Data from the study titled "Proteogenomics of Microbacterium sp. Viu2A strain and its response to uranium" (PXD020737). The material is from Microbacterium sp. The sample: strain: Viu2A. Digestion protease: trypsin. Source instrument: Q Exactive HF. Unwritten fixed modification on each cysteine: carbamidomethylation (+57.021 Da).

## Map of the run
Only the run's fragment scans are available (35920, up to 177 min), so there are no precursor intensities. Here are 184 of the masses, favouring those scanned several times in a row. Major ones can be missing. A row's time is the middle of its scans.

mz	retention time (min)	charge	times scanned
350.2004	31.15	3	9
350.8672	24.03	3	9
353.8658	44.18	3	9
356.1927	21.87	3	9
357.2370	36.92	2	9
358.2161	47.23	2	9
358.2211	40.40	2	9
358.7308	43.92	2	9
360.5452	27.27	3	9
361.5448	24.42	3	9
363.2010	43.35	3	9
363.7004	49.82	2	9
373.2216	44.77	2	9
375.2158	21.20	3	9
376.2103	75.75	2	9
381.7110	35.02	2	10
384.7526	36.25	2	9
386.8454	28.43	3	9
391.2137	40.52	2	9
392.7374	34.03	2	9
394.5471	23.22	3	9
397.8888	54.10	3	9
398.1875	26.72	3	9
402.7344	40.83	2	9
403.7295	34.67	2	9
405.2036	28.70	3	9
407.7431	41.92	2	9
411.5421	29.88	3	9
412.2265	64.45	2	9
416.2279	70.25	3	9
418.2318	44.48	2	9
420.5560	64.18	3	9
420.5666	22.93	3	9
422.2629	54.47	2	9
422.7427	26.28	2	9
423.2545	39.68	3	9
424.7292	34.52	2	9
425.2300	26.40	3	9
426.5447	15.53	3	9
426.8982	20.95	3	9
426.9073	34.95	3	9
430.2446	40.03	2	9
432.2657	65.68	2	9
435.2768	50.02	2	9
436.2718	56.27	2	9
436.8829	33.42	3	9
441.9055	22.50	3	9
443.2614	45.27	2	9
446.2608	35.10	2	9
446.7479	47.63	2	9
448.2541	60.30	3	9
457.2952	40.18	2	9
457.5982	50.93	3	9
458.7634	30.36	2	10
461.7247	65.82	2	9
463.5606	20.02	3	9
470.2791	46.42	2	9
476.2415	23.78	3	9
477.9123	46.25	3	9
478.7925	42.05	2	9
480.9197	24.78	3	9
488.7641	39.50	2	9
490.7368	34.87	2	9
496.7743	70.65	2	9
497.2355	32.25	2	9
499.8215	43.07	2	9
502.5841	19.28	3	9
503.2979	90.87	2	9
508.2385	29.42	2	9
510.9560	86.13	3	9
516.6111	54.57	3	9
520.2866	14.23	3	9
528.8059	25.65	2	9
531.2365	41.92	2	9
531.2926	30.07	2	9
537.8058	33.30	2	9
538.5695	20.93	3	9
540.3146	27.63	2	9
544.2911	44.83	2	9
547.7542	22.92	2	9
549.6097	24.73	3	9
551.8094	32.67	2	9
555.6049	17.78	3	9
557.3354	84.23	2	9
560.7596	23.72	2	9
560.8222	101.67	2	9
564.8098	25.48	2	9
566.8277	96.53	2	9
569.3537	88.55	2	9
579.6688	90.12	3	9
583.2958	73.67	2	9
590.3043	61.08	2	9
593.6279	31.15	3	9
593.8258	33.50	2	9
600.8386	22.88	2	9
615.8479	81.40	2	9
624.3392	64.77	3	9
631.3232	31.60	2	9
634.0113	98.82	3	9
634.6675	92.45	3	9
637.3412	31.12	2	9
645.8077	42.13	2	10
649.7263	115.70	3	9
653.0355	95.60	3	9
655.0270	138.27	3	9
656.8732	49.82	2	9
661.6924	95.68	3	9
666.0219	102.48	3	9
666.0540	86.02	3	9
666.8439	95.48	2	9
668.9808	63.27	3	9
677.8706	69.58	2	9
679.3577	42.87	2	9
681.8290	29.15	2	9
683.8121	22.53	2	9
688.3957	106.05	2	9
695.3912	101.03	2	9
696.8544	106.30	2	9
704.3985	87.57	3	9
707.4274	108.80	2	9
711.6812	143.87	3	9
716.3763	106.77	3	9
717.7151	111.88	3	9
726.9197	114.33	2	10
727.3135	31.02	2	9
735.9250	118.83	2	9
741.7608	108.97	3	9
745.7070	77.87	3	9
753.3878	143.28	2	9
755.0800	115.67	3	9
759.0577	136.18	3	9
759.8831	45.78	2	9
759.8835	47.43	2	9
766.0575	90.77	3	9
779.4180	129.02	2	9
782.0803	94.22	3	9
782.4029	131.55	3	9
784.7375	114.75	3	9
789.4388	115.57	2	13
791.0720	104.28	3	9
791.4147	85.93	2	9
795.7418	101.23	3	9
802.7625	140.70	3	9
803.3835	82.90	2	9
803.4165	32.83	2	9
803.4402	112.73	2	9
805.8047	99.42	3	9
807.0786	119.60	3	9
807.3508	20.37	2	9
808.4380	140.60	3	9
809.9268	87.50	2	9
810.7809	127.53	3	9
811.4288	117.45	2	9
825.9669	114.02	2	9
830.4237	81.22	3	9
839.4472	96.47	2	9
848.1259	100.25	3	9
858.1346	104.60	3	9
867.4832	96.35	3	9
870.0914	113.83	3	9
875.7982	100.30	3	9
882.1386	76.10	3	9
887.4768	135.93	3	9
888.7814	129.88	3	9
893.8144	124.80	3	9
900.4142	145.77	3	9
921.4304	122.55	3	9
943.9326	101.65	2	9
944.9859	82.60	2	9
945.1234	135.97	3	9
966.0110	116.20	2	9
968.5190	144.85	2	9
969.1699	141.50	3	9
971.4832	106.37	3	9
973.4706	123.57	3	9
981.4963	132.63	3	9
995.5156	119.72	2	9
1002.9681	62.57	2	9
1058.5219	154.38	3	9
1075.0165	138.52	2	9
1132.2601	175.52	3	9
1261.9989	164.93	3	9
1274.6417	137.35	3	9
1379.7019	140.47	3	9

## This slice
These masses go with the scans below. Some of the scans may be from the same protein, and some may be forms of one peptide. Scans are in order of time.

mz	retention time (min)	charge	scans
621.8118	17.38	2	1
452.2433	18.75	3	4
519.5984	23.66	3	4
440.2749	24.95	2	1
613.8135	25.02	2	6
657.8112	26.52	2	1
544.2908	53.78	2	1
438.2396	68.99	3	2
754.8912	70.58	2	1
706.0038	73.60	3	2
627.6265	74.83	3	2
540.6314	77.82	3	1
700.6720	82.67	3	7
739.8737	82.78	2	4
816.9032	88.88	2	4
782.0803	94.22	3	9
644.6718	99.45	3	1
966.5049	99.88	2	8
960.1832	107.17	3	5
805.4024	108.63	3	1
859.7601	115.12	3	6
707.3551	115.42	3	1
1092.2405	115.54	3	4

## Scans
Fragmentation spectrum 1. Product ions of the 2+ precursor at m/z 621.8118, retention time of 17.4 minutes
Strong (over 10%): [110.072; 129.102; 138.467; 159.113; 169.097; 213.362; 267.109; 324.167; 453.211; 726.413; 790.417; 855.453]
Proposed peptides:
1. SVHEPM(ox)QTGIK - 0.60
2. something else - 0.40
Annotated peaks:
110.072	imm. H
129.102	y(1)-H2O
159.113	a(2)
169.097	b(2)-H2O
267.109	internal HE
324.167	b(3)
453.211	b(4)
726.413	y(7)-CH4SO
790.417	y(7)
855.453	y(8)-CH4SO

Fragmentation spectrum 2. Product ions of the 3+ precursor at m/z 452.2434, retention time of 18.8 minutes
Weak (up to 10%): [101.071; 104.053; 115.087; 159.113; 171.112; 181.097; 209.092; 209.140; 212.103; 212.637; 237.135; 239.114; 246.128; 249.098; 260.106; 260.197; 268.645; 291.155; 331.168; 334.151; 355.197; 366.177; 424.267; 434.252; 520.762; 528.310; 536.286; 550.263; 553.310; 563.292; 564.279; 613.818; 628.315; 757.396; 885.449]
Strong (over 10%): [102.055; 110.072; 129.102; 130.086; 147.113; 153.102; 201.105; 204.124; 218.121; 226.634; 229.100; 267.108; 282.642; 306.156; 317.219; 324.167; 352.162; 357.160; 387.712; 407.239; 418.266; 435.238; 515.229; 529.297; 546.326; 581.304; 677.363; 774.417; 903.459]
Proposed peptides:
1. KSVHEPMQTGIK - 0.99
Annotated peaks:
101.071	imm. Q
102.055	imm. E
104.053	imm. M
110.072	imm. H
129.102	y(1)-H2O
130.086	y(1)-NH3
147.113	y(1)
159.113	y(3)(2+)
171.112	internal GI
201.105	internal PM-CO
209.140	internal VH-CO
218.121	b(4)-NH3(2+)
226.634	b(4)(2+)
229.100	internal PM
237.135	internal VH
239.114	internal HE-CO
249.098	internal HE-H2O
260.106	internal MQ
260.197	y(2)
267.108	internal HE
282.642	b(5)-NH3(2+)
291.155	b(5)(2+)
306.156	internal SVH-H2O
317.219	y(3)
324.167	internal SVH
331.168	b(6)-NH3(2+)
357.160	internal PMQ
366.177	internal VHE
387.712	y(7)(2+)
418.266	y(4)
434.252	b(4)-H2O
435.238	b(4)-NH3
515.229	internal PMQTG
520.762	y(9)(2+)
528.310	y(5)-H2O
529.297	y(5)-NH3
546.326	y(5)
553.310	a(5)
563.292	b(5)-H2O
564.279	b(5)-NH3
581.304	b(5)
613.818	y(11)(2+)
628.315	internal PMQTGI
677.363	y(6)
757.396	y(7)-NH3
774.417	y(7)
885.449	y(8)-H2O
903.459	y(8)

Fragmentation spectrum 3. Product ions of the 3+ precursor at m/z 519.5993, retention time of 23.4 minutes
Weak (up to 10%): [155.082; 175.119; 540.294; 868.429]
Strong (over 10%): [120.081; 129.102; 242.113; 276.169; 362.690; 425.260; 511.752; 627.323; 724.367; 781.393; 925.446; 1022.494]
Proposed peptides:
1. FKGTTPGSGPSDHLR - 0.99
Annotated peaks:
120.081	imm. F
155.082	internal PG
175.119	y(1)
242.113	internal PGS
276.169	b(2)
362.690	y(6)(2+)
425.260	y(3)
511.752	y(10)(2+)
540.294	y(4)
627.323	y(5)
724.367	y(6)
781.393	y(7)
868.429	y(8)
925.446	y(9)
1022.494	y(10)

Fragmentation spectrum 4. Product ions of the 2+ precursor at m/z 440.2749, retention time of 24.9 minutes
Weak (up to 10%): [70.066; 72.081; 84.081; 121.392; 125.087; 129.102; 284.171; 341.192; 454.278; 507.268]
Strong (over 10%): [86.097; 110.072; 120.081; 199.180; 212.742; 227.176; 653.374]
Proposed peptides:
1. LIAQLGHK - 0.99
Annotated peaks:
84.081	imm. K-NH3
86.097	imm. L/I
110.072	imm. H
129.102	y(1)-H2O
199.180	a(2)
227.176	b(2)
284.171	y(2)
341.192	y(3)
454.278	y(4)
653.374	y(6)

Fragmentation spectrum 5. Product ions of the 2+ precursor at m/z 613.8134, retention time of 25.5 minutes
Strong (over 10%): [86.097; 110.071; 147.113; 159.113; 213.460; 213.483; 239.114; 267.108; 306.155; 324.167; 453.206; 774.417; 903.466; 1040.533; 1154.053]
Relative to scan 2, this peptide measures about 128.10 Da lighter. The peaks in common include that scan's y(1), y(7) and y(8). Shifted by that mass: that scan's b(5) to 453.206 (b(4) here).
Proposed peptides:
1. SVHEPMQTGIK - 0.90
Annotated peaks:
86.097	imm. L/I
110.071	imm. H
147.113	y(1)
159.113	a(2)
239.114	internal HE-CO
267.108	internal HE
306.155	b(3)-H2O
324.167	b(3)
453.206	b(4)
774.417	y(7)
903.466	y(8)
1040.533	y(9)

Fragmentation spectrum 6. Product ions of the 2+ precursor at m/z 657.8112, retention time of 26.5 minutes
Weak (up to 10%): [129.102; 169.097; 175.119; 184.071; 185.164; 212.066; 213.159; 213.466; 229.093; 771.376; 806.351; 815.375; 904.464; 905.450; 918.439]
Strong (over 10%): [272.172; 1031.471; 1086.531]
Proposed peptides:
1. NNPAFQQQDPR - 0.99
Annotated peaks:
169.097	internal PA
175.119	y(1)
212.066	b(2)-NH3
229.093	b(2)
272.172	y(2)
771.376	y(6)
918.439	y(7)
1086.531	y(9)

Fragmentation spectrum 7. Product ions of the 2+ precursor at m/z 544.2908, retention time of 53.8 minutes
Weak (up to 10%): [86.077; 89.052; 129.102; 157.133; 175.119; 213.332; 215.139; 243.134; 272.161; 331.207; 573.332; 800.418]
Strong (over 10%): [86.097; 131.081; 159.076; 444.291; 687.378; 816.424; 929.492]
Proposed peptides:
1. SAIENELGVR - 0.99
Annotated peaks:
86.097	imm. L/I
131.081	a(2)
159.076	b(2)
175.119	y(1)
215.139	internal IE-CO
243.134	internal IE
272.161	b(3)
331.207	y(3)
444.291	y(4)
573.332	y(5)
687.378	y(6)
816.424	y(7)
929.492	y(8)

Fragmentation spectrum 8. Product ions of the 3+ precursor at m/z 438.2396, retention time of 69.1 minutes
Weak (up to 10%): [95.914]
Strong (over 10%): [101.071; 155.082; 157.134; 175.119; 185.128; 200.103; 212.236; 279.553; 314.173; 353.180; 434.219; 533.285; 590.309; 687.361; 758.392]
Proposed peptides:
1. ALELQAPGVMQR - 0.99
Annotated peaks:
101.071	imm. Q
155.082	internal PG
157.134	a(2)
175.119	y(1)
185.128	b(2)
200.103	internal QA
314.173	b(3)
434.219	y(3)
533.285	y(4)
590.309	y(5)
687.361	y(6)
758.392	y(7)

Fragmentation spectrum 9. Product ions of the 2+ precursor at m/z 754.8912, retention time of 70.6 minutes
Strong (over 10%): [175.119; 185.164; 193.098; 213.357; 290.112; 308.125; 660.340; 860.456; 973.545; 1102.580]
Proposed peptides:
1. GYSVELSLNTAAQR - 0.90
Annotated peaks:
175.119	y(1)
193.098	a(2)
290.112	b(3)-H2O
308.125	b(3)
660.340	y(6)
860.456	y(8)
973.545	y(9)
1102.580	y(10)

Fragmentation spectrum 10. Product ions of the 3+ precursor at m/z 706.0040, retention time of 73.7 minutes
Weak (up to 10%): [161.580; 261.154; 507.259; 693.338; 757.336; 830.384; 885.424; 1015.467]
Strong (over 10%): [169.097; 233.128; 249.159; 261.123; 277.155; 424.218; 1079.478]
Proposed peptides:
1. YLAPYTGSAIGQHWM(ox)YGGK - 0.90
Annotated peaks:
169.097	internal AP
233.128	internal PY-CO
249.159	a(2)
261.123	internal PY
261.154	y(3)
277.155	b(2)
424.218	y(4)
507.259	y(5)-CH4SO
693.338	y(6)-CH4SO
757.336	y(6)
1079.478	y(9)

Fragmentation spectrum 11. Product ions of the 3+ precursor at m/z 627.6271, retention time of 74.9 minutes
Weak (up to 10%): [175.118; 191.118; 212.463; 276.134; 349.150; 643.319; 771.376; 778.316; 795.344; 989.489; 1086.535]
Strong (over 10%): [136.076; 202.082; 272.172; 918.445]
Relative to scan 6, the neutral mass is about 566.25 Da heavier. Recurring here: scan 6's y(1), y(2), y(6), y(7) and y(9). Moved by the same mass: that scan's b(2) to 795.344 (b(7) here).
Proposed peptides:
1. SNFAFNNPAFQQQDPR - 0.99
Annotated peaks:
175.118	y(1)
202.082	b(2)
272.172	y(2)
276.134	internal FQ
349.150	b(3)
643.319	y(5)
771.376	y(6)
778.316	b(7)-NH3
795.344	b(7)
918.445	y(7)
989.489	y(8)
1086.535	y(9)

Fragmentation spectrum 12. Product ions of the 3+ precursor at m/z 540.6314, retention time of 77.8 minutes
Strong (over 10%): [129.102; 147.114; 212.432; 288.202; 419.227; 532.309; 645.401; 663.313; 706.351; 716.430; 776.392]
Proposed peptides:
1. KTTNSMIQAILSGQK - 0.99
Annotated peaks:
129.102	y(1)-H2O
147.114	y(1)
419.227	y(4)
532.309	y(5)
645.401	y(6)
663.313	b(6)
716.430	y(7)
776.392	b(7)

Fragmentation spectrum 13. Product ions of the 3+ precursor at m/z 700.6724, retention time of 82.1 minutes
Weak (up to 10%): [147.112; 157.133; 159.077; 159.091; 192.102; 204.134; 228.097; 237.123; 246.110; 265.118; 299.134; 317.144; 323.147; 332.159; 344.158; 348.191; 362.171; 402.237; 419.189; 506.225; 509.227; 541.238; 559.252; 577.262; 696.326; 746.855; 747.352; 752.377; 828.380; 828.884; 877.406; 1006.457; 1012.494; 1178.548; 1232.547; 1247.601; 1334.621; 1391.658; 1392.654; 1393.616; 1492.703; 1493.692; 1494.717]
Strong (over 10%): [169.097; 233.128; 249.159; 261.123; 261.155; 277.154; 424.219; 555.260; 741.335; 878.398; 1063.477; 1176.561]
Compared with scan 10, this peptide measures about 15.99 Da lighter. Recurring here: that scan's b(2), y(3) and y(4). Shifted by that mass: scan 10's y(6) to 741.335, y(9) to 1063.477.
Proposed peptides:
1. YLAPYTGSAIGQHWMYGGK - 0.99
Annotated peaks:
147.112	y(1)
159.077	internal TG
159.091	imm. W
169.097	internal AP
204.134	y(2)
228.097	internal TGS-H2O
233.128	internal PY-CO
237.123	internal YT-CO
246.110	internal TGS
249.159	a(2)
261.123	internal PY
261.155	y(3)
265.118	internal YT
277.154	b(2)
317.144	internal TGSA
323.147	internal GQH
332.159	internal APY
344.158	internal PYT-H2O
348.191	b(3)
362.171	internal PYT
419.189	internal PYTG
424.219	y(4)
506.225	internal PYTGS
509.227	internal GQHW
555.260	y(5)
577.262	internal PYTGSA
696.326	y(13)(2+)
741.335	y(6)
746.855	y(14)(2+)
747.352	y(14)(2+)+i
828.380	y(15)(2+)
878.398	y(7)
1006.457	y(8)
1063.477	y(9)
1176.561	y(10)
1247.601	y(11)
1334.621	y(12)
1391.658	y(13)
1392.654	y(13)+i
1492.703	y(14)

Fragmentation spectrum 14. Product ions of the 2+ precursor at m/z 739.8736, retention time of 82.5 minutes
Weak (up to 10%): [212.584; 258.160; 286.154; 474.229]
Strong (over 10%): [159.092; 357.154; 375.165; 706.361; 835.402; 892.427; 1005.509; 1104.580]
Proposed peptides:
1. TSWVIGEGNNFVR - 0.90
Annotated peaks:
159.092	imm. W
258.160	internal WV-CO
286.154	internal WV
357.154	b(3)-H2O
375.165	b(3)
474.229	b(4)
706.361	y(6)
835.402	y(7)
892.427	y(8)
1005.509	y(9)
1104.580	y(10)

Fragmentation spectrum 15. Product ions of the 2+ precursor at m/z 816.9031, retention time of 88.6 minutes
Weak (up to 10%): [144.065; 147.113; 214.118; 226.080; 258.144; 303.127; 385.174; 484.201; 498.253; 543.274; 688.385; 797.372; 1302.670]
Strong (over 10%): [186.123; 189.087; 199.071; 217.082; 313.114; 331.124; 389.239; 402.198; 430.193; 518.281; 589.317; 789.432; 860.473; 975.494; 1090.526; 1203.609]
Proposed peptides:
1. DTNVLDDATVAELEK - 0.99
Annotated peaks:
147.113	y(1)
186.123	internal NV-CO
189.087	a(2)
199.071	b(2)-H2O
214.118	internal NV
217.082	b(2)
258.144	y(2)-H2O
303.127	a(3)
313.114	b(3)-H2O
331.124	b(3)
389.239	y(3)
402.198	a(4)
430.193	b(4)
518.281	y(4)
543.274	b(5)
589.317	y(5)
688.385	y(6)
789.432	y(7)
860.473	y(8)
975.494	y(9)
1090.526	y(10)
1203.609	y(11)
1302.670	y(12)

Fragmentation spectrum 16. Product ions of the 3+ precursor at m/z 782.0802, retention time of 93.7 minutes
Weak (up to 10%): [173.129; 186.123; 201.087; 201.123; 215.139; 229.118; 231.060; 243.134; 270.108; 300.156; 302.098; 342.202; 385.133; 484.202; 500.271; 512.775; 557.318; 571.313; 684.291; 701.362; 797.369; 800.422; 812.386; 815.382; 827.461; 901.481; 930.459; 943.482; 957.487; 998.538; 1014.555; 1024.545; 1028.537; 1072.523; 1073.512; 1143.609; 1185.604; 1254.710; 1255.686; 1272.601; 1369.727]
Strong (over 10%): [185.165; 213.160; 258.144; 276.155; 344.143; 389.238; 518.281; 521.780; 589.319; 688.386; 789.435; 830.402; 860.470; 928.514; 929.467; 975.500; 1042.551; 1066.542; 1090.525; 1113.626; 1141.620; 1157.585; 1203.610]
Relative to scan 15, the neutral mass is about 711.43 Da heavier. Shared peaks include that scan's y(4), y(5), y(6), y(7), y(8), y(9), y(10) and y(11). Shifted by that mass: scan 15's b(2) to 928.514 (b(8) here), b(3) to 1042.551 (b(9) here), b(4) to 1141.620 (b(10) here), b(5) to 1254.710 (b(11) here).
Proposed peptides:
1. VLETLRDTNVLDDATVAELEK - 0.99
Annotated peaks:
173.129	internal TV-CO
185.165	a(2)
201.087	internal AE
201.123	internal TV
213.160	b(2)
215.139	internal TL
229.118	internal LD
231.060	internal DD
243.134	internal LE
258.144	y(2)-H2O
276.155	y(2)
300.156	internal VAE
302.098	internal DDA
342.202	b(3)
344.143	internal LDD
389.238	y(3)
500.271	y(4)-H2O
512.775	b(9)-H2O(2+)
518.281	y(4)
521.780	b(9)(2+)
571.313	b(10)(2+)
589.319	y(5)
688.386	y(6)
789.435	y(7)
827.461	b(7)
860.470	y(8)
928.514	b(8)
957.487	y(9)-H2O
975.500	y(9)
1014.555	a(9)
1024.545	b(9)-H2O
1042.551	b(9)
1066.542	y(19)(2+)
1072.523	y(10)-H2O
1090.525	y(10)
1113.626	a(10)
1141.620	b(10)
1185.604	y(11)-H2O
1203.610	y(11)
1254.710	b(11)
1369.727	b(12)

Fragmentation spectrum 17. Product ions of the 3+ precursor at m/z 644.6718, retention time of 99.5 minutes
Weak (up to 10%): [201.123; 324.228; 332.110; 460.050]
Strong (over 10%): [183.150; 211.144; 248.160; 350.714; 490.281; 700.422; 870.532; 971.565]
Proposed peptides:
1. LSDELGAGSMTGLPIIETK - 0.90
Annotated peaks:
183.150	internal LP-CO
201.123	b(2)
211.144	internal LP
248.160	y(2)
324.228	internal LPI
332.110	internal SDE
350.714	y(6)(2+)
490.281	y(4)
700.422	y(6)
870.532	y(8)
971.565	y(9)

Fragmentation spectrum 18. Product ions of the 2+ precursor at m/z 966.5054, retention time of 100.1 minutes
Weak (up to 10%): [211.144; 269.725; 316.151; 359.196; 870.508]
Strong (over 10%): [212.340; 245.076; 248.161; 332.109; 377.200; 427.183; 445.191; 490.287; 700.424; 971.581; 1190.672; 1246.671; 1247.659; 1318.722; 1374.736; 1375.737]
Same neutral mass as scan 17, at another charge. The peaks in common include scan 17's y(2), y(4), y(6) and y(9).
Proposed peptides:
1. LSDELGAGSMTGLPIIETK - 0.99
Annotated peaks:
211.144	internal LP
245.076	internal DE
248.161	y(2)
316.151	b(3)
332.109	internal SDE
359.196	y(3)-H2O
377.200	y(3)
427.183	b(4)-H2O
445.191	b(4)
490.287	y(4)
700.424	y(6)
971.581	y(9)
1246.671	y(12)
1374.736	y(14)

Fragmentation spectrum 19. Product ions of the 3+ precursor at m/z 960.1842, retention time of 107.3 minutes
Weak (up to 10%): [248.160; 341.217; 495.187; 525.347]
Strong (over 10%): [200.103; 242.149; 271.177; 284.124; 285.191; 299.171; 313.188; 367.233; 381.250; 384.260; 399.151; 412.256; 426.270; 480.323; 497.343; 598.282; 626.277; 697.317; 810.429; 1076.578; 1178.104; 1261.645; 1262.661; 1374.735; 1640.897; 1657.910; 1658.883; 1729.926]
Proposed peptides:
1. IGAAVIPGEDGGIAPSVLGGSHLSIFNTTK - 0.90
Annotated peaks:
200.103	internal GAA
242.149	b(3)
248.160	y(2)
284.124	internal PGE
285.191	a(4)
299.171	internal GAAV
313.188	b(4)
367.233	internal VIPG
381.250	internal AVIP
384.260	a(5)
399.151	internal PGED
412.256	b(5)
497.343	a(6)
525.347	b(6)
810.429	y(7)
1261.645	y(12)
1374.735	y(13)
1640.897	y(16)-NH3
1657.910	y(16)

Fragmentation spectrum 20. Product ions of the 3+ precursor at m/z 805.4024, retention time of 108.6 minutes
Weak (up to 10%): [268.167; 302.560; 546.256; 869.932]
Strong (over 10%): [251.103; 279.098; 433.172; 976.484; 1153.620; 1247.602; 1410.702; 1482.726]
Proposed peptides:
1. DYATIINAAAYTAVDKAETAEGR - 0.60
2. something else - 0.40
Annotated peaks:
251.103	a(2)
279.098	b(2)
433.172	b(4)-H2O
546.256	b(5)-H2O
976.484	y(9)
1247.602	y(12)
1410.702	y(13)

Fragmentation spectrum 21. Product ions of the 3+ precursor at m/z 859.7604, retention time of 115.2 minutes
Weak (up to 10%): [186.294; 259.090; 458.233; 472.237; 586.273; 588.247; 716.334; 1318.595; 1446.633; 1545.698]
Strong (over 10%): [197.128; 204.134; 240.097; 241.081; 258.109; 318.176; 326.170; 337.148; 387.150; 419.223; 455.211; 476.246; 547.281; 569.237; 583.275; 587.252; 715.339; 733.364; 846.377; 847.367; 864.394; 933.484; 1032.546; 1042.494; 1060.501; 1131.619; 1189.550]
Proposed peptides:
1. QPQYSPYPVEEQVVSIWAGTNGK - 0.99
Annotated peaks:
197.128	internal PV
204.134	y(2)
240.097	internal EQ-H2O
241.081	internal EE-H2O
258.109	internal EQ
259.090	internal EE
318.176	y(3)
326.170	internal PVE
337.148	b(3)-NH3
387.150	internal EEQ
419.223	y(4)
455.211	internal PVEE
458.233	y(5)-H2O
476.246	y(5)
547.281	y(6)
583.275	internal PVEEQ
587.252	b(5)-NH3
715.339	y(7)-H2O
716.334	y(7)-NH3
733.364	y(7)
846.377	b(7)-H2O
847.367	b(7)-NH3
864.394	b(7)
933.484	y(9)
1032.546	y(10)
1042.494	b(9)-H2O
1060.501	b(9)
1131.619	y(11)
1189.550	b(10)
1318.595	b(11)
1446.633	b(12)
1545.698	b(13)

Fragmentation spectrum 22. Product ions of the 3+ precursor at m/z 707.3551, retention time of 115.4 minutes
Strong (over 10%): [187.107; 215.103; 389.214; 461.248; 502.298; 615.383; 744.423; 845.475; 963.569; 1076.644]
Proposed peptides:
1. DVATATKDAAAEMTELLNQK - 0.90
Annotated peaks:
187.107	a(2)
215.103	b(2)
389.214	y(3)
502.298	y(4)
615.383	y(5)
744.423	y(6)
845.475	y(7)

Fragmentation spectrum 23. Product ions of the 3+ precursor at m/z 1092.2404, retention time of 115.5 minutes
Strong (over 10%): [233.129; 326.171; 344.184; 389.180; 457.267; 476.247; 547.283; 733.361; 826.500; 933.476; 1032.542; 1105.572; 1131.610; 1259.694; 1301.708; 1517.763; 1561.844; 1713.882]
Against scan 21, this peptide measures about 697.44 Da heavier. The peaks in common include scan 21's y(5), y(6), y(7), y(9), y(10) and y(11). Shifted by that mass: scan 21's b(7) to 1561.844 (b(13) here).
Proposed peptides:
1. LTELLKQPQYSPYPVEEQVVSIWAGTNGK - 0.90
Annotated peaks:
326.171	b(3)-H2O
344.184	b(3)
389.180	internal PQY
457.267	b(4)
476.247	y(5)
547.283	y(6)
733.361	y(7)
826.500	b(7)
933.476	y(9)
1032.542	y(10)
1131.610	y(11)
1259.694	y(12)
1301.708	b(11)
1517.763	y(14)
1561.844	b(13)
1713.882	y(16)

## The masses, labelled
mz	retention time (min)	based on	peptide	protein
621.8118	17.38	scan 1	SVHEPM(ox)QTGIK (uncertain)	atpA, if the peptide is right
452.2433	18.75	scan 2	KSVHEPMQTGIK	atpA
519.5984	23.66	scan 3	FKGTTPGSGPSDHLR	dnaX
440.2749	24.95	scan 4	LIAQLGHK	3-hydroxyacyl-CoA dehydrogenase (A0A4Y4B9V7)
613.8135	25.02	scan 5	SVHEPMQTGIK	atpA
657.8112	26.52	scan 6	NNPAFQQQDPR	Bax inhibitor-1/YccA family protein (A0AAJ5VCX9)
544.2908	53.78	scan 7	SAIENELGVR	dnaX
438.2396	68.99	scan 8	ALELQAPGVMQR	atpA
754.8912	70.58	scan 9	GYSVELSLNTAAQR	Penicillin-binding transpeptidase domain-containing protein (A0AAJ6ANG7)
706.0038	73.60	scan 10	YLAPYTGSAIGQHWM(ox)YGGK	atpA
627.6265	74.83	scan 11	SNFAFNNPAFQQQDPR	Bax inhibitor-1/YccA family protein (A0AAJ5VCX9)
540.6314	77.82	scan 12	KTTNSMIQAILSGQK	Sugar ABC transporter substrate-binding protein (A0AAD3ZYE5)
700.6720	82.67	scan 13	YLAPYTGSAIGQHWMYGGK	atpA
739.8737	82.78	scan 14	TSWVIGEGNNFVR	Bifunctional dTDP-4-dehydrorhamnose 3,5-epimerase family protein/NAD(P)-dependent oxidoreductase (A0ACD4B2H5)
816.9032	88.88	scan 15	DTNVLDDATVAELEK	atpA
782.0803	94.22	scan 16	VLETLRDTNVLDDATVAELEK	atpA
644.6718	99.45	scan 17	LSDELGAGSMTGLPIIETK	atpA
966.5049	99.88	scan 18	LSDELGAGSMTGLPIIETK	atpA
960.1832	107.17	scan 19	IGAAVIPGEDGGIAPSVLGGSHLSIFNTTK	Sugar ABC transporter substrate-binding protein (A0AAD3ZYE5)
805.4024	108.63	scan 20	DYATIINAAAYTAVDKAETAEGR (uncertain)	Bifunctional dTDP-4-dehydrorhamnose 3,5-epimerase family protein/NAD(P)-dependent oxidoreductase (A0ACD4B2H5), if the peptide is right
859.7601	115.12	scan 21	QPQYSPYPVEEQVVSIWAGTNGK	atpA
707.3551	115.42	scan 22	DVATATKDAAAEMTELLNQK	Sugar ABC transporter substrate-binding protein (A0AAD3ZYE5)
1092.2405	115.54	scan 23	LTELLKQPQYSPYPVEEQVVSIWAGTNGK	atpA

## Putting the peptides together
- Scans 2, 5, 8, 10, 13, 15, 16, 17, 18, 21 and 23: 9 peptides of F0F1 ATP synthase subunit alpha (atpA, A0ACD4B1R8, Microbacterium maritypicum). These scans cover residues 132-155, 248-266, 316-334, 428-456 and 482-502 of its 546 residues. Scan 1 may belong here too.
- Scans 3 and 7: 2 peptides of DNA polymerase III subunit gamma/tau (dnaX, A0A4Y4B545, Microbacterium maritypicum). These scans cover residues 539-563 of its 762 residues.
- Scans 6 and 11: 2 peptides of Bax inhibitor-1/YccA family protein (PWF71_04670, A0AAJ5VCX9, Microbacterium maritypicum). These scans cover residues 2-17 of its 308 residues.
- Scans 12, 19 and 22: 3 peptides of Sugar ABC transporter substrate-binding protein (F6W70_13475, A0AAD3ZYE5, Microbacterium maritypicum). These scans cover residues 293-322 and 395-429 of its 429 residues.